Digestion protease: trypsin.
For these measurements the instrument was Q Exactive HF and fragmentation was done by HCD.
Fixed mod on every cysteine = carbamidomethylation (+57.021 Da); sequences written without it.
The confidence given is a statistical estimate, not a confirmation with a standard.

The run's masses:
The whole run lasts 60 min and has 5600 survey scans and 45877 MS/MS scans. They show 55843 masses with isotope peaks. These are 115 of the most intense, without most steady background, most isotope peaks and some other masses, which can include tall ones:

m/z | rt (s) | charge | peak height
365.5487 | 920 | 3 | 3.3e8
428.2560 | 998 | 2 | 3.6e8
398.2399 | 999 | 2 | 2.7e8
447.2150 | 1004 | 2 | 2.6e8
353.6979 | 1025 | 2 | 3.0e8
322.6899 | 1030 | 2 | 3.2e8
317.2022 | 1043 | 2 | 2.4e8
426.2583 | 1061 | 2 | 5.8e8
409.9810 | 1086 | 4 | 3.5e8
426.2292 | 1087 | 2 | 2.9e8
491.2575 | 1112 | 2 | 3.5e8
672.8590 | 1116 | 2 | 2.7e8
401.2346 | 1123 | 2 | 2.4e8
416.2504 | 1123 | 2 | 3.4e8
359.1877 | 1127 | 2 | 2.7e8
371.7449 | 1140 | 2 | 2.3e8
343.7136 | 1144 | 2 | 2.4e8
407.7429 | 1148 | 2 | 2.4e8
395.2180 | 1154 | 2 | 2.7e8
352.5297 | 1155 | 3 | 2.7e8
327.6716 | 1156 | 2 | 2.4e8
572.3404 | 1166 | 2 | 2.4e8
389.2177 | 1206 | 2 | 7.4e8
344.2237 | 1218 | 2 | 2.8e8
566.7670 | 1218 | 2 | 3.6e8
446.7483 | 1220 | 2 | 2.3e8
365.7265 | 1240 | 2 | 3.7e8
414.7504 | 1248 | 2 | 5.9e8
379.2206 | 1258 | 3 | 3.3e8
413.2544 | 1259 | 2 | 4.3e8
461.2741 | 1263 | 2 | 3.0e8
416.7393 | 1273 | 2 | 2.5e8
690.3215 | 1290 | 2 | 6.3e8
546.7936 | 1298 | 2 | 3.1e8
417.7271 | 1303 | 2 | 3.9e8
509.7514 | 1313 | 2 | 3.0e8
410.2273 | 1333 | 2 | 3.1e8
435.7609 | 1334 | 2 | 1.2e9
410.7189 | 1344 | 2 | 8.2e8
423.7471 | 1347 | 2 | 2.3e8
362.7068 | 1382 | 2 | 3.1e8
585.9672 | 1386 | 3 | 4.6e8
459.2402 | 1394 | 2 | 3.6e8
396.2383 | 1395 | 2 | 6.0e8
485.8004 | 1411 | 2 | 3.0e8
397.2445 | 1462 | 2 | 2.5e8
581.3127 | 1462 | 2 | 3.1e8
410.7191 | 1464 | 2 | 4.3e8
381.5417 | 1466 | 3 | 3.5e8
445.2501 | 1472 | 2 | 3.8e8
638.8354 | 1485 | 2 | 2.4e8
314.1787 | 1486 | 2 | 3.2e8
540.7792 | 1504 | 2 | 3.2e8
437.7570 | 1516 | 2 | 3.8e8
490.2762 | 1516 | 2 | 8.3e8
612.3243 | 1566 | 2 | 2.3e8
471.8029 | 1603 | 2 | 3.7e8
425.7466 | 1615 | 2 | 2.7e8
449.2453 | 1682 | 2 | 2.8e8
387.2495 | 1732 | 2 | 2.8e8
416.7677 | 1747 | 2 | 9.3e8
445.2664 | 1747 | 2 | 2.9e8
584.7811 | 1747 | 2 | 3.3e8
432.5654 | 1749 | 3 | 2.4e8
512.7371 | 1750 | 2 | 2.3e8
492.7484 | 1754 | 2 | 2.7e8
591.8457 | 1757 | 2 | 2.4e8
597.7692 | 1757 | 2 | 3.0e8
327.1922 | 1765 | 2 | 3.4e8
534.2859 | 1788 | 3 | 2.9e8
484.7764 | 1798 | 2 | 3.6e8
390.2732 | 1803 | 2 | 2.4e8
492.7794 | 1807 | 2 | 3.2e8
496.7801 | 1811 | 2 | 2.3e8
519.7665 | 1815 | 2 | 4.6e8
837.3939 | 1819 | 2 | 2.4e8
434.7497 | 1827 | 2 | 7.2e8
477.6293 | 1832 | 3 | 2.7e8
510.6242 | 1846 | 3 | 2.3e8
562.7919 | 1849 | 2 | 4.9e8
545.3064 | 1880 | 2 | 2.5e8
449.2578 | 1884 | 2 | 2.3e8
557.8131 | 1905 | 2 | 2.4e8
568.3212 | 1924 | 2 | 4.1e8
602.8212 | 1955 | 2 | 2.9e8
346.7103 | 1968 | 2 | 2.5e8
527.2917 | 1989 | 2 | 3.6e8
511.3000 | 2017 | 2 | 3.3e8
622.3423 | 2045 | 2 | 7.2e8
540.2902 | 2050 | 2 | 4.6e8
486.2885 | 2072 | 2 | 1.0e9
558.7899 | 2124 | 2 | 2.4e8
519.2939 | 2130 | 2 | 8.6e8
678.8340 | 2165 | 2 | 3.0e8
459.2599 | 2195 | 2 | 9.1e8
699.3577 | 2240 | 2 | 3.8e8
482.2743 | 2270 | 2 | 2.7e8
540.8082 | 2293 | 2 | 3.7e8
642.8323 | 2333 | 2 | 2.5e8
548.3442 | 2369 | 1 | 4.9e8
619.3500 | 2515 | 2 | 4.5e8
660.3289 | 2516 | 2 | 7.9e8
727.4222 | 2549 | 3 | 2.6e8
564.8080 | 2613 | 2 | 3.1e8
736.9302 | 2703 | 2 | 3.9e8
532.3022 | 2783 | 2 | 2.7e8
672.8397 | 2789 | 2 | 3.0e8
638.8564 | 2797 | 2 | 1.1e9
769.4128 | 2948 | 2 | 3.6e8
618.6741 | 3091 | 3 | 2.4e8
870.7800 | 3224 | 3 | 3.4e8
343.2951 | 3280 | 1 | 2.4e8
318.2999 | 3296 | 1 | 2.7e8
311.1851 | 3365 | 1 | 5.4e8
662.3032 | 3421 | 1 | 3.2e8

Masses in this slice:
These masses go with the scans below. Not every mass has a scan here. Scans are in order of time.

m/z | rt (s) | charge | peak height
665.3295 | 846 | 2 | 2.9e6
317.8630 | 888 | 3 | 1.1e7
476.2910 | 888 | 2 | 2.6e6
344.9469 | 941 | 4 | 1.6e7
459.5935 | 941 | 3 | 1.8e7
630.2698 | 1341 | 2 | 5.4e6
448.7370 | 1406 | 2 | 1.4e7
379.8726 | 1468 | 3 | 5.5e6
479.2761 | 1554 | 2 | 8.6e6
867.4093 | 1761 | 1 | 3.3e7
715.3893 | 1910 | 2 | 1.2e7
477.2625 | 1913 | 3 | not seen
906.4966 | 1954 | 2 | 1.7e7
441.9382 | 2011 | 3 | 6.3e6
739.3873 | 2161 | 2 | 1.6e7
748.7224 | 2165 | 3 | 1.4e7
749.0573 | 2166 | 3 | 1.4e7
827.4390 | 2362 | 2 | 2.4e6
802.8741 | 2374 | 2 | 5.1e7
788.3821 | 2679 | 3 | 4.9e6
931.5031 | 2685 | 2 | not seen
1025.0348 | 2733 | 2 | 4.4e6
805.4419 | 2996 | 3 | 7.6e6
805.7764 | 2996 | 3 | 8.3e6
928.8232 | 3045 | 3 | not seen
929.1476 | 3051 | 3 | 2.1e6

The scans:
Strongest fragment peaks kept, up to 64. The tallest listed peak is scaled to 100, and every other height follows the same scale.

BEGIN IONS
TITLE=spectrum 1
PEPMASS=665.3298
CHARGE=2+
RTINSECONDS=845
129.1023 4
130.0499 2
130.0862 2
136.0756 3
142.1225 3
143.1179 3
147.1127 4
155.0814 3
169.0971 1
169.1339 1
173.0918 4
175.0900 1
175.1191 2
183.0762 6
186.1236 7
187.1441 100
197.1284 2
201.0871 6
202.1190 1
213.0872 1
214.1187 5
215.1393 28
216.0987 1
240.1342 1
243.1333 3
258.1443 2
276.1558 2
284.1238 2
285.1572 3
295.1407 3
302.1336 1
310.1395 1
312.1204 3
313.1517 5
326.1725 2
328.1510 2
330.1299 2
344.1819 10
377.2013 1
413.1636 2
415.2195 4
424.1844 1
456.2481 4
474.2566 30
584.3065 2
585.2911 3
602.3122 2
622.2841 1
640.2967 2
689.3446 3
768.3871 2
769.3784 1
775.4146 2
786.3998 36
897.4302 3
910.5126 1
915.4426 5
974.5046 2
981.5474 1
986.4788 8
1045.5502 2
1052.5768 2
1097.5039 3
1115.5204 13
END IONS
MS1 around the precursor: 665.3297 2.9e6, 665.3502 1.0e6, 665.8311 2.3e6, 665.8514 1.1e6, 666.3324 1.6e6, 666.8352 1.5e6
Ion assignments:
ion	m/z
y1	147.11
y2	276.16
y3	377.20
y4	474.26
y5	602.31
y6	689.34
y7	786.40
y8	915.44
y9	986.48
y10	1115.52
b2	215.14
b3	344.18
b4	415.22
y1-H2O	129.10
y1-NH3	130.09
y2-H2O	258.14
y4-H2O	456.25
y5-H2O	584.31
y5-NH3	585.29
y7-H2O	768.39
y7-NH3	769.38
y8-H2O	897.43
y10-H2O	1097.50
b2-H2O	197.13
b3-H2O	326.17
a2	187.14
int. EA-CO	173.09
int. EA-H2O	183.08
int. EA	201.09
int. SQ	216.10
int. IE	243.13
int. PSQ-H2O	295.14
int. PTE-H2O	310.14
int. EAE-H2O	312.12
int. PSQ	313.15
int. PTE	328.15
int. EAE	330.13
int. PSQPTE	640.30
Best hit: TIEAEPSQPTEK
Probability correct: 99%

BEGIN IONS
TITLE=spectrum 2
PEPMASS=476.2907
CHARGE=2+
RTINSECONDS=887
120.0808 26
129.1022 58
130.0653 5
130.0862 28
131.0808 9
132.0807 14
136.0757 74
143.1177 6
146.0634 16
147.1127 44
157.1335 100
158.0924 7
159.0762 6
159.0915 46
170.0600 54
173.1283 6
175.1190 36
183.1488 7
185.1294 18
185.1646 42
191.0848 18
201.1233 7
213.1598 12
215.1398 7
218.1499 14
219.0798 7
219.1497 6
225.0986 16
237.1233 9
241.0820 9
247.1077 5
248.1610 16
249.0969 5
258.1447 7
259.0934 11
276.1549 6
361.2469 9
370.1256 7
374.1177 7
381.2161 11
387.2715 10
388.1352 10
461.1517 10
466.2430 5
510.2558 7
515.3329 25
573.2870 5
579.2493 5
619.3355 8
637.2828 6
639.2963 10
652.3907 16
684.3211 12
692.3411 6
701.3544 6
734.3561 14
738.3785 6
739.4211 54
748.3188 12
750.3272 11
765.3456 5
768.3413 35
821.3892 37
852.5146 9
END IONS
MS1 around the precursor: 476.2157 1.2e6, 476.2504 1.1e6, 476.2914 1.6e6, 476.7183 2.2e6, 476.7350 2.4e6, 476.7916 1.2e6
Ion assignments:
ion	m/z
y1	175.12
y3	387.27
y4	515.33
y5	652.39
y6	739.42
b2	213.16
y1-NH3	158.09
a2	185.16
Best hit: VLSHQLVR
Probability correct: 99%

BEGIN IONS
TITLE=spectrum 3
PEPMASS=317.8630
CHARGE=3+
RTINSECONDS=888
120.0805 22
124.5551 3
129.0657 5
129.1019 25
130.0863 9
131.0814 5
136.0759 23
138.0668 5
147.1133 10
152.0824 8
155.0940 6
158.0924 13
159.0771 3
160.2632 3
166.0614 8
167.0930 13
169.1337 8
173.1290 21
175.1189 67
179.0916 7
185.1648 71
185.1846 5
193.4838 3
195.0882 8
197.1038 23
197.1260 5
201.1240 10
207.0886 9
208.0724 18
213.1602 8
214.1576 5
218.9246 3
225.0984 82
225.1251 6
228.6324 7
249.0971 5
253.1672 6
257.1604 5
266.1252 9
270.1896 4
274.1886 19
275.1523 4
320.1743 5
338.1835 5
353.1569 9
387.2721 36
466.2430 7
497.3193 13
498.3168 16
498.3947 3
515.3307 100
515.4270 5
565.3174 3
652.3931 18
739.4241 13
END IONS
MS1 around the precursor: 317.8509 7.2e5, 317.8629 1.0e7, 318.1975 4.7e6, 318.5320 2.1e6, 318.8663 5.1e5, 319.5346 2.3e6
Same neutral mass as scan 2, at another charge and at about the same time. The peaks in common include that scan's b2, y1, y3, y4, y5 and y6.
Ion assignments:
ion	m/z
y1	175.12
y2	274.19
y3	387.27
y4	515.33
y5	652.39
y6	739.42
b2	213.16
b5	565.32
y1-NH3	158.09
y2-NH3	257.16
y4-H2O	497.32
a2	185.16
int. LS-CO	173.13
int. SH-CO	197.10
int. LS	201.12
int. SH-H2O	207.09
int. SH	225.10
int. HQ	266.13
int. LSH-H2O	320.17
int. LSH	338.18
int. SHQ	353.16
int. LSHQ	466.24
Best hit: VLSHQLVR
Probability correct: 99%

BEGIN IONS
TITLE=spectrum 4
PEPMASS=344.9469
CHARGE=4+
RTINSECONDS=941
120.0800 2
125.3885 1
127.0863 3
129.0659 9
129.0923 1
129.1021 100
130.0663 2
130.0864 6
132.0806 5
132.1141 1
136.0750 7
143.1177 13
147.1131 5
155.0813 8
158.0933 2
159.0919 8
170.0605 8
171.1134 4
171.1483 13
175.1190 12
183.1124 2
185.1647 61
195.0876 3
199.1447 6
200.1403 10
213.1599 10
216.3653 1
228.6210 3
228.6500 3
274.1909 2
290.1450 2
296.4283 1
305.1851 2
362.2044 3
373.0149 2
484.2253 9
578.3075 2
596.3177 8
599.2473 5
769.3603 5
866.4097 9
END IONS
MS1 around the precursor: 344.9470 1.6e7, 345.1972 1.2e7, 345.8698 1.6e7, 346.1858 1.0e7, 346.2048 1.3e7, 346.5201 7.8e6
Ion assignments:
ion	m/z
y1	175.12
y2	290.15
y4	484.23
y5	599.25
y7	769.36
y8	866.41
b2	213.16
y1-NH3	158.09
a2	185.16
Best hit: VLVAKPGLDGHDR
Probability correct: 99%

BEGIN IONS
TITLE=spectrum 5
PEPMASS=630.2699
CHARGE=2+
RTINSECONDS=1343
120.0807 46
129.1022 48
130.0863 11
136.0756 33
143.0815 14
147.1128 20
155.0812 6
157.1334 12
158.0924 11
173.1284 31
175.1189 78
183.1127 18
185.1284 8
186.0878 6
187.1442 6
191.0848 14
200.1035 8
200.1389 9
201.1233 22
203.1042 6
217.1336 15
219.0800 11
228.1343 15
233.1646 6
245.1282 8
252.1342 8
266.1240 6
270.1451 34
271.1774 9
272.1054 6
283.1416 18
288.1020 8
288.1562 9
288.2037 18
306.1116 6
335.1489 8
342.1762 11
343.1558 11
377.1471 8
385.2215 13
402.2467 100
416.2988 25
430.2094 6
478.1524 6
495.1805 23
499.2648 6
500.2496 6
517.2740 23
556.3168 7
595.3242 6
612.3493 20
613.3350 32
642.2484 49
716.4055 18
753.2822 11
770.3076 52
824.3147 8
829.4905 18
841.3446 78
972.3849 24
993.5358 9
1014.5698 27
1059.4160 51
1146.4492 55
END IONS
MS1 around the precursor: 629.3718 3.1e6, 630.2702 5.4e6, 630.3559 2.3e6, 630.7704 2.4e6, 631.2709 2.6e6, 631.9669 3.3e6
Ion assignments:
ion	m/z
y1	175.12
y2	335.15
y3	495.18
y4	642.25
y5	770.31
y6	841.34
y7	972.38
y8	1059.42
y9	1146.45
b2	201.12
b3	288.16
y1-NH3	158.09
y3-NH3	478.15
y5-NH3	753.28
y5-NH3^2	377.15
y6-NH3	824.31
b2-H2O	183.11
b3-H2O	270.15
a2	173.13
int. SM-CO	191.08
int. AQ	200.10
int. SM	219.08
int. SSM-H2O	288.10
int. SSM	306.11
Imm-F	120.08
Best hit: ISSMAQFCCR
Probability correct: 99%

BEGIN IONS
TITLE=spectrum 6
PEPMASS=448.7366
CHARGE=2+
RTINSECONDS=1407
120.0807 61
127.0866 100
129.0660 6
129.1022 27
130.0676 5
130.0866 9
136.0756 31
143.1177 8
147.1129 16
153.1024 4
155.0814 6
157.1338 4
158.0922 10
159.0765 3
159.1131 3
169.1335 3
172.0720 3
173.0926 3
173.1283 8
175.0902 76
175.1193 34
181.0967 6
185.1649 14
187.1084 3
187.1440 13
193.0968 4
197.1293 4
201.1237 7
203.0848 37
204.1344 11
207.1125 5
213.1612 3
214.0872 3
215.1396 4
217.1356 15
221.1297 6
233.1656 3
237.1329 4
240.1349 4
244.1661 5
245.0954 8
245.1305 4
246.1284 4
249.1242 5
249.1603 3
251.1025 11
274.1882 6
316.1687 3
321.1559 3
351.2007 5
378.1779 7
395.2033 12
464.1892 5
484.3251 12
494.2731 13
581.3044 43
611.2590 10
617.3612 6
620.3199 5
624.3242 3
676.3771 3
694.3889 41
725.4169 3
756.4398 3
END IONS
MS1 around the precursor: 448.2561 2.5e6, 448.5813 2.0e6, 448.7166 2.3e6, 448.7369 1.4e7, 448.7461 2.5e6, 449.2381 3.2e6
Ion assignments:
ion	m/z
y1	175.12
y3	395.20
y4	494.27
y5	581.30
y6	694.39
b2	203.08
b3	316.17
y1-NH3	158.09
y2-NH3	321.16
y3-NH3	378.18
y6-H2O	676.38
a2	175.09
Imm-Y	136.08
Best hit: AMLSVGYR
Probability correct: 99%

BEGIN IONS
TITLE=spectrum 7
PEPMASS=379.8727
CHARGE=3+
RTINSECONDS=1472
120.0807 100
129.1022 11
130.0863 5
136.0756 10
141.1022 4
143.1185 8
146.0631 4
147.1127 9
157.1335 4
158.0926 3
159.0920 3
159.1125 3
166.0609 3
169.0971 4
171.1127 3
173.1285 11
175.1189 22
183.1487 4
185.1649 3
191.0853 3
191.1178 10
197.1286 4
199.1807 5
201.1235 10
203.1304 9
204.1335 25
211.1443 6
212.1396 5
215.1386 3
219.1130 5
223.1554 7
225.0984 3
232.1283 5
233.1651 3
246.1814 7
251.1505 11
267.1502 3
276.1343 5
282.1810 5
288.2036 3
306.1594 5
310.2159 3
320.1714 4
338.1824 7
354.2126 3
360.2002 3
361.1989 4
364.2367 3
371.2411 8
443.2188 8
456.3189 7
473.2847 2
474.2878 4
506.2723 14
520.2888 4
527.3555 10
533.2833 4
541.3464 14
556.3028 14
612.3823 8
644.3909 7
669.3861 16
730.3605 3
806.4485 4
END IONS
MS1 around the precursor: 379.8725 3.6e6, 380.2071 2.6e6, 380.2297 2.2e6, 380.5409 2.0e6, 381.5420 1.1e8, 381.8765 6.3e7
Ion assignments:
ion	m/z
y1	175.12
y2	306.16
y3	443.22
y4	556.30
y5	669.39
y6	806.45
y1-NH3	158.09
a2	191.09
Best hit: MSLHLIHMR
Probability correct: 90%

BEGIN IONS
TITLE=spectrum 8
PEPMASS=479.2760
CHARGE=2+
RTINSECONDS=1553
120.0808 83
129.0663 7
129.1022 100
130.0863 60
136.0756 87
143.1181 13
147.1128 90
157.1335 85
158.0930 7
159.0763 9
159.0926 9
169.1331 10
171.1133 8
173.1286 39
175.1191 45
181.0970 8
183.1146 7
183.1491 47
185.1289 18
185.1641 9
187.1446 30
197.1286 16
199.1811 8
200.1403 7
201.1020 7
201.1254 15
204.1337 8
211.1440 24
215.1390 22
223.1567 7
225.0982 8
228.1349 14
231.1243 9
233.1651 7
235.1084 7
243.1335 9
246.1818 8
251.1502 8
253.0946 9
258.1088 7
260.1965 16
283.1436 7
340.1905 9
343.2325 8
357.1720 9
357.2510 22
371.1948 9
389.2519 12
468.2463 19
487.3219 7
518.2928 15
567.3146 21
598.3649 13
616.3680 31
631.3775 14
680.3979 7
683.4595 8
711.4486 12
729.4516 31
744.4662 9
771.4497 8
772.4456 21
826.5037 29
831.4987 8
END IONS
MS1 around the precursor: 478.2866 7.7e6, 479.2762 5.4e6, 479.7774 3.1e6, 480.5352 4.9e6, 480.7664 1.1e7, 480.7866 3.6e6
Ion assignments:
ion	m/z
y1	147.11
y2	260.20
y4	487.32
y5	616.37
y6	729.45
y7	826.50
y1-H2O	129.10
y1-NH3	130.09
int. IEQ	371.19
int. PIEQ	468.25
int. PIEQV	567.31
int. PIEQVI	680.40
Best hit: MPIEQVIK
Probability correct: 95%

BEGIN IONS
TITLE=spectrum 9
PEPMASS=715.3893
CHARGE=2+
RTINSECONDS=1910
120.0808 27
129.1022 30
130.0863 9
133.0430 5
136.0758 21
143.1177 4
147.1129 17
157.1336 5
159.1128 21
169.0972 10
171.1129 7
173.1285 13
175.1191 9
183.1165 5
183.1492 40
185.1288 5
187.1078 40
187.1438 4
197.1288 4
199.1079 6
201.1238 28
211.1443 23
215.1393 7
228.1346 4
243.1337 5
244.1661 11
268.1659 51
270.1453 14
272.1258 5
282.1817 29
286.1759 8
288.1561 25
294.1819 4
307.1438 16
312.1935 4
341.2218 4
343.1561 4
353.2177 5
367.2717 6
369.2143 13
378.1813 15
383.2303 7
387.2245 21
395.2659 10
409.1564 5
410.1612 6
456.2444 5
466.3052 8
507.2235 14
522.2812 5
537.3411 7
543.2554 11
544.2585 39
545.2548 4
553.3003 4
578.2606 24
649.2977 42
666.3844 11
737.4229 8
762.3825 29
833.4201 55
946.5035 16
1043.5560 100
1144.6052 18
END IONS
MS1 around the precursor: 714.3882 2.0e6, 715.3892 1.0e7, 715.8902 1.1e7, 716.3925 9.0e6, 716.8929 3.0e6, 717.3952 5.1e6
Ion assignments:
ion	m/z
y1	147.11
y2	307.14
y3	378.18
y4	507.22
y5	578.26
y6	649.30
y7	762.38
y8	833.42
y9	946.50
y10	1043.56
y10^2	522.28
y11	1144.61
b2	187.11
b3	286.18
b4	387.22
y1-H2O	129.10
y1-NH3	130.09
b2-H2O	169.10
b3-H2O	268.17
b4-H2O	369.21
a2	159.11
int. IA-CO	157.13
int. TP-CO	171.11
int. VT-CO	173.13
int. PI-CO	183.15
int. IA	185.13
int. TP	199.11
int. VT	201.12
int. PI	211.14
int. SVT-H2O	270.15
int. AAE	272.13
int. PIA	282.18
int. SVT	288.16
int. TPI-H2O	294.18
int. TPI	312.19
int. TPIA	383.23
int. PIAI	395.27
int. PIAIA	466.31
int. PIAIAA	537.34
Imm-C(cam)	133.04
Best hit: VSVTPIAIAAEACK
Probability correct: 99%

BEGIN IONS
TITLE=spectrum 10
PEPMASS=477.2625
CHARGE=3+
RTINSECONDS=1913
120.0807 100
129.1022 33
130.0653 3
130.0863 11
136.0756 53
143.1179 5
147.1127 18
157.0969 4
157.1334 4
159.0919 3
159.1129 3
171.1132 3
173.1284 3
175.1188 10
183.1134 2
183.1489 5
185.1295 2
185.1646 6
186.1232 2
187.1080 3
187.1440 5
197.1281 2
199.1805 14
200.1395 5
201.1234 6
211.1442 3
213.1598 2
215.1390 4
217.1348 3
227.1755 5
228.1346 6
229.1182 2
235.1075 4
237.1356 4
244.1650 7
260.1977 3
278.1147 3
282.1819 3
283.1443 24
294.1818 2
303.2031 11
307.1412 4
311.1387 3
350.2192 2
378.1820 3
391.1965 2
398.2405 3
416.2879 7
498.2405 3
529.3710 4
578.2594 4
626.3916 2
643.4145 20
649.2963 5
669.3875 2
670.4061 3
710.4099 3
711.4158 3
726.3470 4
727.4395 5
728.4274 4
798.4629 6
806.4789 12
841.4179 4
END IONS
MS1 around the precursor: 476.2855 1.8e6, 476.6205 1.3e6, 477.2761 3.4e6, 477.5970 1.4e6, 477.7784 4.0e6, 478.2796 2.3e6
Same neutral mass as scan 9, at another charge and at about the same time. Shared peaks include that scan's b2, y1, y2, y3, y5 and y6.
Ion assignments:
ion	m/z
y1	147.11
y2	307.14
y3	378.18
y5	578.26
y6	649.30
b2	187.11
y1-H2O	129.10
y1-NH3	130.09
a2	159.11
Best hit: VSVTPIAIAAEACK
Probability correct: 90%

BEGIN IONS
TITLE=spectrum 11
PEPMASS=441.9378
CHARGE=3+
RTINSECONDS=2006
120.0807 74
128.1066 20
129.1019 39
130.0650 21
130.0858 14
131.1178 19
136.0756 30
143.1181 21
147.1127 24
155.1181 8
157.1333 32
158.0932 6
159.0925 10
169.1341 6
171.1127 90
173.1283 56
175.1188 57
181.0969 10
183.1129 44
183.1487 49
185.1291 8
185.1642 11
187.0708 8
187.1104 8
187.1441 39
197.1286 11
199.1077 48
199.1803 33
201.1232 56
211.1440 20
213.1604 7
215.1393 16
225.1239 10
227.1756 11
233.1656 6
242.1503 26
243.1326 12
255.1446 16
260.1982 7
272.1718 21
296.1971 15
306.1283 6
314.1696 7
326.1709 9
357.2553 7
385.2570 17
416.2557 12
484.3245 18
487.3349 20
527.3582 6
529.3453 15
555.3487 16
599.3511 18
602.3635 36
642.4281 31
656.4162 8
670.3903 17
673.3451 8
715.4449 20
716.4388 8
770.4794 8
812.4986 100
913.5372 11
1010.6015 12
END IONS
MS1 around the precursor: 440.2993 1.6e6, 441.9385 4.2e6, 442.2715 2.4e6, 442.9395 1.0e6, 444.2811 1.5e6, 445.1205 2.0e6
Ion assignments:
ion	m/z
y1	175.12
y2	272.17
y3	385.26
y4	484.32
y5	599.35
y6	670.39
b5	555.35
y1-NH3	158.09
y2-NH3	255.14
a5	527.36
Best hit: KLEAIVADVLPR
Probability correct: 90%

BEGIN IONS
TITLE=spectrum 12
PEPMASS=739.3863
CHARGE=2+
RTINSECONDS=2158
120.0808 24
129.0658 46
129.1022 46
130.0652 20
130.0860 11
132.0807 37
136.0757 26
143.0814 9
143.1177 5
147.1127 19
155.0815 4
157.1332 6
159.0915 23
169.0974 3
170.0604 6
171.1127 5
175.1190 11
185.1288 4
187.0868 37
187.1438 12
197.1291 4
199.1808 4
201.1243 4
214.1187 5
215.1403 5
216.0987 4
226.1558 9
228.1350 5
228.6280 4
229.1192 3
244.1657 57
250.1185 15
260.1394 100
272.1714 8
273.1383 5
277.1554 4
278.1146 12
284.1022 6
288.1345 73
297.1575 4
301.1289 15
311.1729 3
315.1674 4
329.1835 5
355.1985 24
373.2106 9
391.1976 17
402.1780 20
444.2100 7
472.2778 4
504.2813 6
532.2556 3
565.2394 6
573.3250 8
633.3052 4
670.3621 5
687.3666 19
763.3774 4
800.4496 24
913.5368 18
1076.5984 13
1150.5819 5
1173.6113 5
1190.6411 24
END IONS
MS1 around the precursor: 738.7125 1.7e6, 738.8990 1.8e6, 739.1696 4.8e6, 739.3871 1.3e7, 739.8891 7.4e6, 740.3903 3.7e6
Ion assignments:
ion	m/z
y1	147.11
y2	244.17
y3	373.21
y4	472.28
y5	573.33
y6	687.37
y7	800.45
y8	913.54
y9	1076.60
y10	1190.64
b2	288.13
b3	402.18
b4	565.24
y1-H2O	129.10
y1-NH3	130.09
y2-H2O	226.16
y3-H2O	355.20
y10-NH3	1173.61
a2	260.14
int. TV	201.12
int. NT	216.10
int. IN	228.14
int. VE	229.12
int. NY-CO	250.12
int. YL	277.16
int. NY	278.11
int. NTV-H2O	297.16
int. WN	301.13
int. INT-H2O	311.17
int. NTV	315.17
int. INT	329.18
int. NYL	391.20
int. NTVE	444.21
int. NYLI	504.28
Imm-Y	136.08
Imm-W	159.09
Best hit: TWNYLINTVEPK
Probability correct: 99%

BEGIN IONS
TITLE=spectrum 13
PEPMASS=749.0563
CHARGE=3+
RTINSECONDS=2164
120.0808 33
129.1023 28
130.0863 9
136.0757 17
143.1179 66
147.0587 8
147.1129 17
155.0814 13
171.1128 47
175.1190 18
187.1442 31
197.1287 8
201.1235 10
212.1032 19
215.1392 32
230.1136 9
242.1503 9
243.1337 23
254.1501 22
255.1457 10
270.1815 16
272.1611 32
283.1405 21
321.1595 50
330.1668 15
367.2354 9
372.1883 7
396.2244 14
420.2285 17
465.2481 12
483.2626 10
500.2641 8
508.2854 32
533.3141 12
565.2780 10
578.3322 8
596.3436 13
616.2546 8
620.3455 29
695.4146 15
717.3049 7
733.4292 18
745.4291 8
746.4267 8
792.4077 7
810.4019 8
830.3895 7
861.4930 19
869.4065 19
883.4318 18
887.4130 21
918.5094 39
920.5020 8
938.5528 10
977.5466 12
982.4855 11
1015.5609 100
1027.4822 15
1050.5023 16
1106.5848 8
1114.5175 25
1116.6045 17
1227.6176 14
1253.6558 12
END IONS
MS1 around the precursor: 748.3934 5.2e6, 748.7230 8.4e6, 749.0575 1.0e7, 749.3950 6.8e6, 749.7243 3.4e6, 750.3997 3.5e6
Ion assignments: none made
Best hit: unidentified

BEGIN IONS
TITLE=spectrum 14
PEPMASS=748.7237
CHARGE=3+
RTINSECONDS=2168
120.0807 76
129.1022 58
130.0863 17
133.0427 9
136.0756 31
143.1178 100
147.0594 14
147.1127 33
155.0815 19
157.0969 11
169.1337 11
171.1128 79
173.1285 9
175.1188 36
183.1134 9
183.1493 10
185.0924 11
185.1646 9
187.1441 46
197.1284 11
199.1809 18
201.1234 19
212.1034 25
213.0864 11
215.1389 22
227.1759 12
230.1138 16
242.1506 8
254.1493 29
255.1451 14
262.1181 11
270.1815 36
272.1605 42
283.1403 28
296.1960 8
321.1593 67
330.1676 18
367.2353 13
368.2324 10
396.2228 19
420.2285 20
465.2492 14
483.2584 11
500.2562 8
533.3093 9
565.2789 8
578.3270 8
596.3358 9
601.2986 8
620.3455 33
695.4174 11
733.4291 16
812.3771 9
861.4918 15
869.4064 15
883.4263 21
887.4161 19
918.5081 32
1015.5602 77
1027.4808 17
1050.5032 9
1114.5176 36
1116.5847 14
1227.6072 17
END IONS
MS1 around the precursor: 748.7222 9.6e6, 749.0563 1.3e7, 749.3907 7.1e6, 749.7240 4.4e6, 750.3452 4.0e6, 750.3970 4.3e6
Ion assignments: none made
Best hit: no confident match

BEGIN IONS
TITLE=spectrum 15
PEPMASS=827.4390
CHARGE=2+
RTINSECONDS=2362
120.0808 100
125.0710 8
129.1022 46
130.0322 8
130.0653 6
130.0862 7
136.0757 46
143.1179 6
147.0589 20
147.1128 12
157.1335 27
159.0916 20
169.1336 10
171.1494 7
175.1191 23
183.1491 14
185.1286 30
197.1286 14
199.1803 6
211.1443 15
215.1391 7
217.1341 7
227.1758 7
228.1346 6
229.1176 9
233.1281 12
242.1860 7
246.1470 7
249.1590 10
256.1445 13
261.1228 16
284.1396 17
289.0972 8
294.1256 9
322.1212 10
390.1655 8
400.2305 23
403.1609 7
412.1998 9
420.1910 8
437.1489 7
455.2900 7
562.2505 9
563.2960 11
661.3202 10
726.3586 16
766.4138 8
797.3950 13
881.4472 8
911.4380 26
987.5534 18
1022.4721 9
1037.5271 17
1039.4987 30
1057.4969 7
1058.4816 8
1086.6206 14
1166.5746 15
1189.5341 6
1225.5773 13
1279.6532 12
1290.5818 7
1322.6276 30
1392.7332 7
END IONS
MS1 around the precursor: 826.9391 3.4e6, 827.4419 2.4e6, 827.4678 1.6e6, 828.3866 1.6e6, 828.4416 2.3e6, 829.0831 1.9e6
Ion assignments:
ion	m/z
y1	175.12
y6	766.41
y7	881.45
y9	1037.53
y10	1166.57
y11	1279.65
y12	1392.73
b2	261.12
a2	233.13
Imm-Y	136.08
Best hit: YPLLEGVDTDVLYR picked at isotope +1
Probability correct: 85%

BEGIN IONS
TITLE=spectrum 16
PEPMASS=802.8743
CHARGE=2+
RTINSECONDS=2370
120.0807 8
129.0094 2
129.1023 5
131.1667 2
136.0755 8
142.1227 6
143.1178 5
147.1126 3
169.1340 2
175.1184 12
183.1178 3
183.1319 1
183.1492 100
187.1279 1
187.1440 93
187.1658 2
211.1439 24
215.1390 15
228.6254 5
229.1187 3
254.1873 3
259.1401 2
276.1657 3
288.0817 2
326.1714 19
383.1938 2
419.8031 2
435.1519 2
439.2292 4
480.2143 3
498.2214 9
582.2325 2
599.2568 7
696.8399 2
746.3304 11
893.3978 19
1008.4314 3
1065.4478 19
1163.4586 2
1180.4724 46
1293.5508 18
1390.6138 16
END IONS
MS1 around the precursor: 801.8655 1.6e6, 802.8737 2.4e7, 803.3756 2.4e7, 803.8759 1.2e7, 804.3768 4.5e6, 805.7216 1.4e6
Ion assignments:
ion	m/z
y1	175.12
y2	276.17
y3	439.23
y4	599.26
y5	746.33
y6	893.40
y7	1008.43
y8	1065.45
y9	1180.47
y10	1293.55
y11	1390.61
b2	215.14
y2-NH3	259.14
y4-NH3	582.23
y9-NH3	1163.46
a2	187.14
int. IP-CO	183.15
int. IP	211.14
int. LD	229.12
int. DGD	288.08
int. PLD	326.17
int. PLDG	383.19
int. DGDF	435.15
int. PLDGD	498.22
Imm-F	120.08
Imm-Y	136.08
Best hit: TIPLDGDFFCYTR
Probability correct: 99%

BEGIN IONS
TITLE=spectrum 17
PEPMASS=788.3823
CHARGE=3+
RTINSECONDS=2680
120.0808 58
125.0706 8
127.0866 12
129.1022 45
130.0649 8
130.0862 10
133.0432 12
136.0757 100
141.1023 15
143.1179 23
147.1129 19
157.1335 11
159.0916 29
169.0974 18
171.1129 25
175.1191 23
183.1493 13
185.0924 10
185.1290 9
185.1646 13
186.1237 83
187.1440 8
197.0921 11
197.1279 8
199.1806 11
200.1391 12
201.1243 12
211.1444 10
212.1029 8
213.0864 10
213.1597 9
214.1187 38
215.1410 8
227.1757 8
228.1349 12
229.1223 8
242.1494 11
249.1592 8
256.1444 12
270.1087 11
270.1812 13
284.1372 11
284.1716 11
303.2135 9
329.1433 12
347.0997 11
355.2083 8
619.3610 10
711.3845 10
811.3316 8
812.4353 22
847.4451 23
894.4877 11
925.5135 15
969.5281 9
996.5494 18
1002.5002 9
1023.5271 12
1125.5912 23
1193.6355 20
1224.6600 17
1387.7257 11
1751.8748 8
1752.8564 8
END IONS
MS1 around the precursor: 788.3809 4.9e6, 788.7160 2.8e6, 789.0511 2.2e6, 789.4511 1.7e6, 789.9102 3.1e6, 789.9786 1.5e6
Ion assignments:
ion	m/z
y1	147.11
y2	284.17
y3	355.21
y6	711.38
y7	812.44
y8	925.51
y9	996.55
y10	1125.59
y11	1224.66
y12	1387.73
y16	1751.87
b2	214.12
b3	329.14
y1-H2O	129.10
y1-NH3	130.09
b2-NH3	197.09
a2	186.12
int. AL-CO	157.13
int. DP-CO	185.09
int. AL	185.13
int. LT-CO	187.14
int. LT-H2O	197.13
int. DP	213.09
int. LT	215.14
int. PW-CO	256.14
int. PW	284.14
Imm-Y	136.08
Imm-W	159.09
Best hit: NVDPWGGSYYVEALTNELAHK
Probability correct: 99%

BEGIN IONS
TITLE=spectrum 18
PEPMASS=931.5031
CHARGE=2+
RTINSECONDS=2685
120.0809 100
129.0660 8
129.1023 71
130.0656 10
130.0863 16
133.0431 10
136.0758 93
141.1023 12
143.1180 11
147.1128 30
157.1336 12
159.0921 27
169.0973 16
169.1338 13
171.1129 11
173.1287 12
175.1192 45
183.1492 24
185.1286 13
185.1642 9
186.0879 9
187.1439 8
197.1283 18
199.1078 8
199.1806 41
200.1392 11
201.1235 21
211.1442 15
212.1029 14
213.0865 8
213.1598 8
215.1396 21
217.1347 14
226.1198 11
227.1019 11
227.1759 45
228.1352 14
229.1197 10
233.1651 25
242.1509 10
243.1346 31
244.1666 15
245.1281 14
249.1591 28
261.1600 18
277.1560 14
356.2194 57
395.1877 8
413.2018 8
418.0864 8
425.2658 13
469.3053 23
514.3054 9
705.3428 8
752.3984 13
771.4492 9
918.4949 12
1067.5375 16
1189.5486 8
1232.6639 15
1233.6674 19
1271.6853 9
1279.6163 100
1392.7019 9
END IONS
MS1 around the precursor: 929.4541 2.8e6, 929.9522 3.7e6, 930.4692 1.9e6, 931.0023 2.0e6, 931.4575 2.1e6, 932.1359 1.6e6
Ion assignments:
ion	m/z
y1	175.12
y6	752.40
y9	1067.54
y11	1279.62
y12	1392.70
b2	227.18
b3	356.22
b4	469.31
a2	199.18
int. IPDS	413.20
Imm-Y	136.08
Best hit: LLELIPDSIDLETAYR picked at isotope +1
Probability correct: 90%

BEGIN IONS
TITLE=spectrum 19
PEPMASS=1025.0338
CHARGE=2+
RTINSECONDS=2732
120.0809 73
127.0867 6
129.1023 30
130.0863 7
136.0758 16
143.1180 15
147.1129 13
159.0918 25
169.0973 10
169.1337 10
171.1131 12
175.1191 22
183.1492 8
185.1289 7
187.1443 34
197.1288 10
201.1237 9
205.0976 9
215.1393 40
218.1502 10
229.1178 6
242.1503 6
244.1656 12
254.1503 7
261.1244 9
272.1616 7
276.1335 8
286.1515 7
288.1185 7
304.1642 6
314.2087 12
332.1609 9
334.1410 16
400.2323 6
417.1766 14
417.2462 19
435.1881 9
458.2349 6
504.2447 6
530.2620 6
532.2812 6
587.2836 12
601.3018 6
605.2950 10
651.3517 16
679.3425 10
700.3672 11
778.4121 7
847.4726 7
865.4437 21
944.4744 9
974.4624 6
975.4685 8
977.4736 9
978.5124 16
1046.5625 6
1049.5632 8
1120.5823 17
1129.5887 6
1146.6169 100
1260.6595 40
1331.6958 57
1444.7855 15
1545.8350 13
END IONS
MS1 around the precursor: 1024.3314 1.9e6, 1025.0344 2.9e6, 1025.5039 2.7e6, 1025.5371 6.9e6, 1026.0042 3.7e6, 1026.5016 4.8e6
Ion assignments:
ion	m/z
y1	175.12
y2	304.16
y3	417.25
y5	679.34
y6	778.41
y7	865.44
y9	1049.56
y10	1146.62
y11	1260.66
y12	1331.70
y13	1444.79
y14	1545.84
b2	171.11
b5	504.24
b6	605.30
y2-H2O	286.15
y10-NH3	1129.59
b6-H2O	587.28
b7-H2O	700.37
a2	143.12
int. PA	169.10
int. IA	185.13
int. TI-CO	187.14
int. TI-H2O	197.13
int. LS	201.12
int. FG	205.10
int. TI	215.14
int. DI	229.12
int. ALS-H2O	254.15
int. ALS	272.16
int. GET	288.12
int. FGE	334.14
int. FGET	435.19
Imm-F	120.08
Best hit: AVFGETIANPALSVFDIER
Probability correct: 99%

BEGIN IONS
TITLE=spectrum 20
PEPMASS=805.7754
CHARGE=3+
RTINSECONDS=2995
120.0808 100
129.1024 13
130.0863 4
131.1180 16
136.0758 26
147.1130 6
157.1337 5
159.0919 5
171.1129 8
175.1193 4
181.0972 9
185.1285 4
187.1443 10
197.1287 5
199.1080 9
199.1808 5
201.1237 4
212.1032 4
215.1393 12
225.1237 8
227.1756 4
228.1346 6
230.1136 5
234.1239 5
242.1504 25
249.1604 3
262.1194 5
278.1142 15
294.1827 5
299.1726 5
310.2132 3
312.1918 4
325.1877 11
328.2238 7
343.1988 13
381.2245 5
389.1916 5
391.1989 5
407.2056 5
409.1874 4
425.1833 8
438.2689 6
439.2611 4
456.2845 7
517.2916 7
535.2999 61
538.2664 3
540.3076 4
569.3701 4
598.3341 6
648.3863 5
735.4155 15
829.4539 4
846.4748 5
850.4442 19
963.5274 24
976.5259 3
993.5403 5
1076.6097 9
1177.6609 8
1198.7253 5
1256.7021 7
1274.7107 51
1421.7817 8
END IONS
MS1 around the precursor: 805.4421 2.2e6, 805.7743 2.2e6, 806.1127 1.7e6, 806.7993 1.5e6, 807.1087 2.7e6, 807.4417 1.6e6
Ion assignments:
ion	m/z
y1	147.11
y3	381.22
y5	535.30
y6	648.39
y7	735.42
y8	850.44
y9	963.53
y10	1076.61
y11	1177.66
y12	1274.71
y13	1421.78
b2	242.15
b3	343.20
b4	456.28
b5	569.37
b7	846.47
b8	993.54
y1-H2O	129.10
y1-NH3	130.09
y12-H2O	1256.70
b2-NH3	225.12
b3-H2O	325.19
b4-H2O	438.27
b7-NH3	829.45
int. PT-CO	171.11
int. PT-H2O	181.10
int. TL-CO	187.14
int. TL-H2O	197.13
int. PT	199.11
int. LL-CO	199.18
int. SL	201.12
int. QT-H2O	212.10
int. TL	215.14
int. LL	227.18
int. QT	230.11
int. NF-CO	234.12
int. NF	262.12
int. YN	278.11
int. PTI-H2O	294.18
int. TLL-H2O	310.21
int. PTI	312.19
int. TLL	328.22
int. PGPH	389.19
int. LYN	391.20
int. NFF	409.19
int. YNF	425.18
int. LYNF	538.27
int. PTILD	540.31
Imm-F	120.08
Imm-Y	136.08
Best hit: IQTLLYNFFPTILDSLPGPHK picked at isotope +1
Probability correct: 99%

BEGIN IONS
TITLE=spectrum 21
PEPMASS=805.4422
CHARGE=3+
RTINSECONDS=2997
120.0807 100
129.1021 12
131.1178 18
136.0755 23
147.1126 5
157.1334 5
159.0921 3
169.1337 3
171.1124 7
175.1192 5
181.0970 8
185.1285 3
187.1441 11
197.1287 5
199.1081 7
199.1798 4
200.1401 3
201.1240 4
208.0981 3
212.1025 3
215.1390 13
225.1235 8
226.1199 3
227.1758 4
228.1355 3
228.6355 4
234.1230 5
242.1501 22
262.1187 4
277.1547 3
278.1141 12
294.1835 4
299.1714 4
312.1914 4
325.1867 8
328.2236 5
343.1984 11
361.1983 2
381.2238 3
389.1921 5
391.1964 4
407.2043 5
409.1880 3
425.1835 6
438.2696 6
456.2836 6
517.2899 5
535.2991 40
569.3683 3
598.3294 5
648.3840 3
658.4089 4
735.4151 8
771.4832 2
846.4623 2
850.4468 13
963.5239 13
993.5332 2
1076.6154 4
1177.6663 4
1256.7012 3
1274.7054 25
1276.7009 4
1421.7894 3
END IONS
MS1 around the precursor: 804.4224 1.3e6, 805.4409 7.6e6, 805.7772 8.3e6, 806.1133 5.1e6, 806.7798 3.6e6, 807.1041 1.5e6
Ion assignments:
ion	m/z
y1	147.11
y3	381.22
y5	535.30
y6	648.38
y7	735.42
y8	850.45
y9	963.52
y10	1076.62
y11	1177.67
y12	1274.71
y13	1421.79
b2	242.15
b3	343.20
b4	456.28
b5	569.37
b7	846.46
b8	993.53
y1-H2O	129.10
y12-H2O	1256.70
b2-NH3	225.12
b3-H2O	325.19
b4-H2O	438.27
int. PT-CO	171.11
int. PT-H2O	181.10
int. TL-CO	187.14
int. TL-H2O	197.13
int. PT	199.11
int. LL-CO	199.18
int. SL	201.12
int. TL	215.14
int. LL	227.18
int. NF-CO	234.12
int. NF	262.12
int. LY	277.15
int. YN	278.11
int. PTI-H2O	294.18
int. PTI	312.19
int. TLL	328.22
int. PGPH	389.19
int. LYN	391.20
int. NFF	409.19
int. YNF	425.18
Imm-F	120.08
Imm-Y	136.08
Best hit: IQTLLYNFFPTILDSLPGPHK
Probability correct: 99%

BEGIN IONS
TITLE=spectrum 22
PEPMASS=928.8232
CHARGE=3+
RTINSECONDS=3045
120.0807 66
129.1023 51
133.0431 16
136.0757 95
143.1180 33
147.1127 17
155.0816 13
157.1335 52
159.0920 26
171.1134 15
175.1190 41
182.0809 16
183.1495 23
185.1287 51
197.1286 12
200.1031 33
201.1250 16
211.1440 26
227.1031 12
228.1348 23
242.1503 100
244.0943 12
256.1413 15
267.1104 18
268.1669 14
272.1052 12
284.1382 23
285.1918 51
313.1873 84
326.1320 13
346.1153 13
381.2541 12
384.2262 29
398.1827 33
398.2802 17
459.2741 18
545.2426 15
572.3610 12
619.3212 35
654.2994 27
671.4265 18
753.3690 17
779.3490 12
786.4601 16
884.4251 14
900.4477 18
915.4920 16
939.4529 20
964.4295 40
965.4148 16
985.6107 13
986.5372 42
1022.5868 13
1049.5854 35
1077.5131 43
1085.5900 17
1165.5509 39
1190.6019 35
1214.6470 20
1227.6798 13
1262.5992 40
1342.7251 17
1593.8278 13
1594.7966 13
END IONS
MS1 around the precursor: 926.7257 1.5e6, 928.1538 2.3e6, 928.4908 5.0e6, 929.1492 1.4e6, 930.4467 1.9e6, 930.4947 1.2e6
Ion assignments:
ion	m/z
y1	147.11
y8	1049.59
y12	1593.83
b2	267.11
b6	619.32
b7	779.35
b9	964.43
b10	1077.51
b11	1190.60
y1-H2O	129.10
Imm-F	120.08
Imm-C(cam)	133.04
Imm-W	159.09
Best hit: HEPVGVCGQIIPWNFPLVM(+15.99)FIWK picked at isotope +1
Probability correct: 75%

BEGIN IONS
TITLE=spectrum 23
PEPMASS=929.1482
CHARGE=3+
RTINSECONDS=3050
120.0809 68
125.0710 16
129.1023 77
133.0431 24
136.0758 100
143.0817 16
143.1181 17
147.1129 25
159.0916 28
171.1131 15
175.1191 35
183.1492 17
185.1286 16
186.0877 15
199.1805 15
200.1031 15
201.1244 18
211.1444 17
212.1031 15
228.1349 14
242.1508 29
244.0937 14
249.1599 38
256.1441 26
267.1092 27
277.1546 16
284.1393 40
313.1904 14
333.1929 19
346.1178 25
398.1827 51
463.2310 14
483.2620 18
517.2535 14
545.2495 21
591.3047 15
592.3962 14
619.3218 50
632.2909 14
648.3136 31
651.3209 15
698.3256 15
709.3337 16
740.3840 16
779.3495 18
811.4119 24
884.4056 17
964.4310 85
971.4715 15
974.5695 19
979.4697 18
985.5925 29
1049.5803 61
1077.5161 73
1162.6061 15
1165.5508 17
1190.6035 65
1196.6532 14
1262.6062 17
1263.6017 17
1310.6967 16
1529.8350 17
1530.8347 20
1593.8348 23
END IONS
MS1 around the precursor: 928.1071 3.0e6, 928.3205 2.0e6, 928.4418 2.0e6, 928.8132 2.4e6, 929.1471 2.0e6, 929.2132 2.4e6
Ion assignments:
ion	m/z
y1	147.11
y2	333.19
y5	740.38
y8	1049.58
y9	1196.65
y10	1310.70
y12	1593.83
b2	267.11
b4	463.23
b6	619.32
b7	779.35
b9	964.43
b10	1077.52
b11	1190.60
y1-H2O	129.10
y8-CH4SO	985.59
y12-CH4SO	1529.84
a11	1162.61
int. CGQ	346.12
int. PWN	398.18
int. PWNF	545.25
Imm-F	120.08
Imm-C(cam)	133.04
Imm-W	159.09
y12-CH4SO 13C	1530.83
Best hit: HEPVGVCGQIIPWNFPLVM(+15.99)FIWK picked at isotope +2
Probability correct: 99%

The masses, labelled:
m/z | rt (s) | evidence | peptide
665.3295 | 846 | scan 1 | TIEAEPSQPTEK
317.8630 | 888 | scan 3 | VLSHQLVR
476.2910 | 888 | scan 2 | VLSHQLVR
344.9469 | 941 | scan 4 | VLVAKPGLDGHDR
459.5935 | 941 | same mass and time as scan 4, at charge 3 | VLVAKPGLDGHDR
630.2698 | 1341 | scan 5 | ISSMAQFCCR
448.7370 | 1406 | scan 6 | AMLSVGYR
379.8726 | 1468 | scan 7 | MSLHLIHMR
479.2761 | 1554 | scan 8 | MPIEQVIK
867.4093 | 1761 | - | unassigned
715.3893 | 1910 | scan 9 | VSVTPIAIAAEACK
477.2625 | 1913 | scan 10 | VSVTPIAIAAEACK
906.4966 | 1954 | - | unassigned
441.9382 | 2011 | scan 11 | KLEAIVADVLPR
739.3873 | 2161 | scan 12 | TWNYLINTVEPK
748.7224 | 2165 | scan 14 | unassigned
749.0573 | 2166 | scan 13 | unassigned
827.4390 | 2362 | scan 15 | YPLLEGVDTDVLYR picked at isotope +1
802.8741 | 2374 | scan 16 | TIPLDGDFFCYTR
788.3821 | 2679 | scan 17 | NVDPWGGSYYVEALTNELAHK
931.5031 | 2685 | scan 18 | LLELIPDSIDLETAYR picked at isotope +1
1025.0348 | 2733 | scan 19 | AVFGETIANPALSVFDIER
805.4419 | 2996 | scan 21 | IQTLLYNFFPTILDSLPGPHK
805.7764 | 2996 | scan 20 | IQTLLYNFFPTILDSLPGPHK picked at isotope +1
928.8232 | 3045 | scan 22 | HEPVGVCGQIIPWNFPLVM(+15.99)FIWK picked at isotope +1 (uncertain)
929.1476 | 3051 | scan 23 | HEPVGVCGQIIPWNFPLVM(+15.99)FIWK picked at isotope +2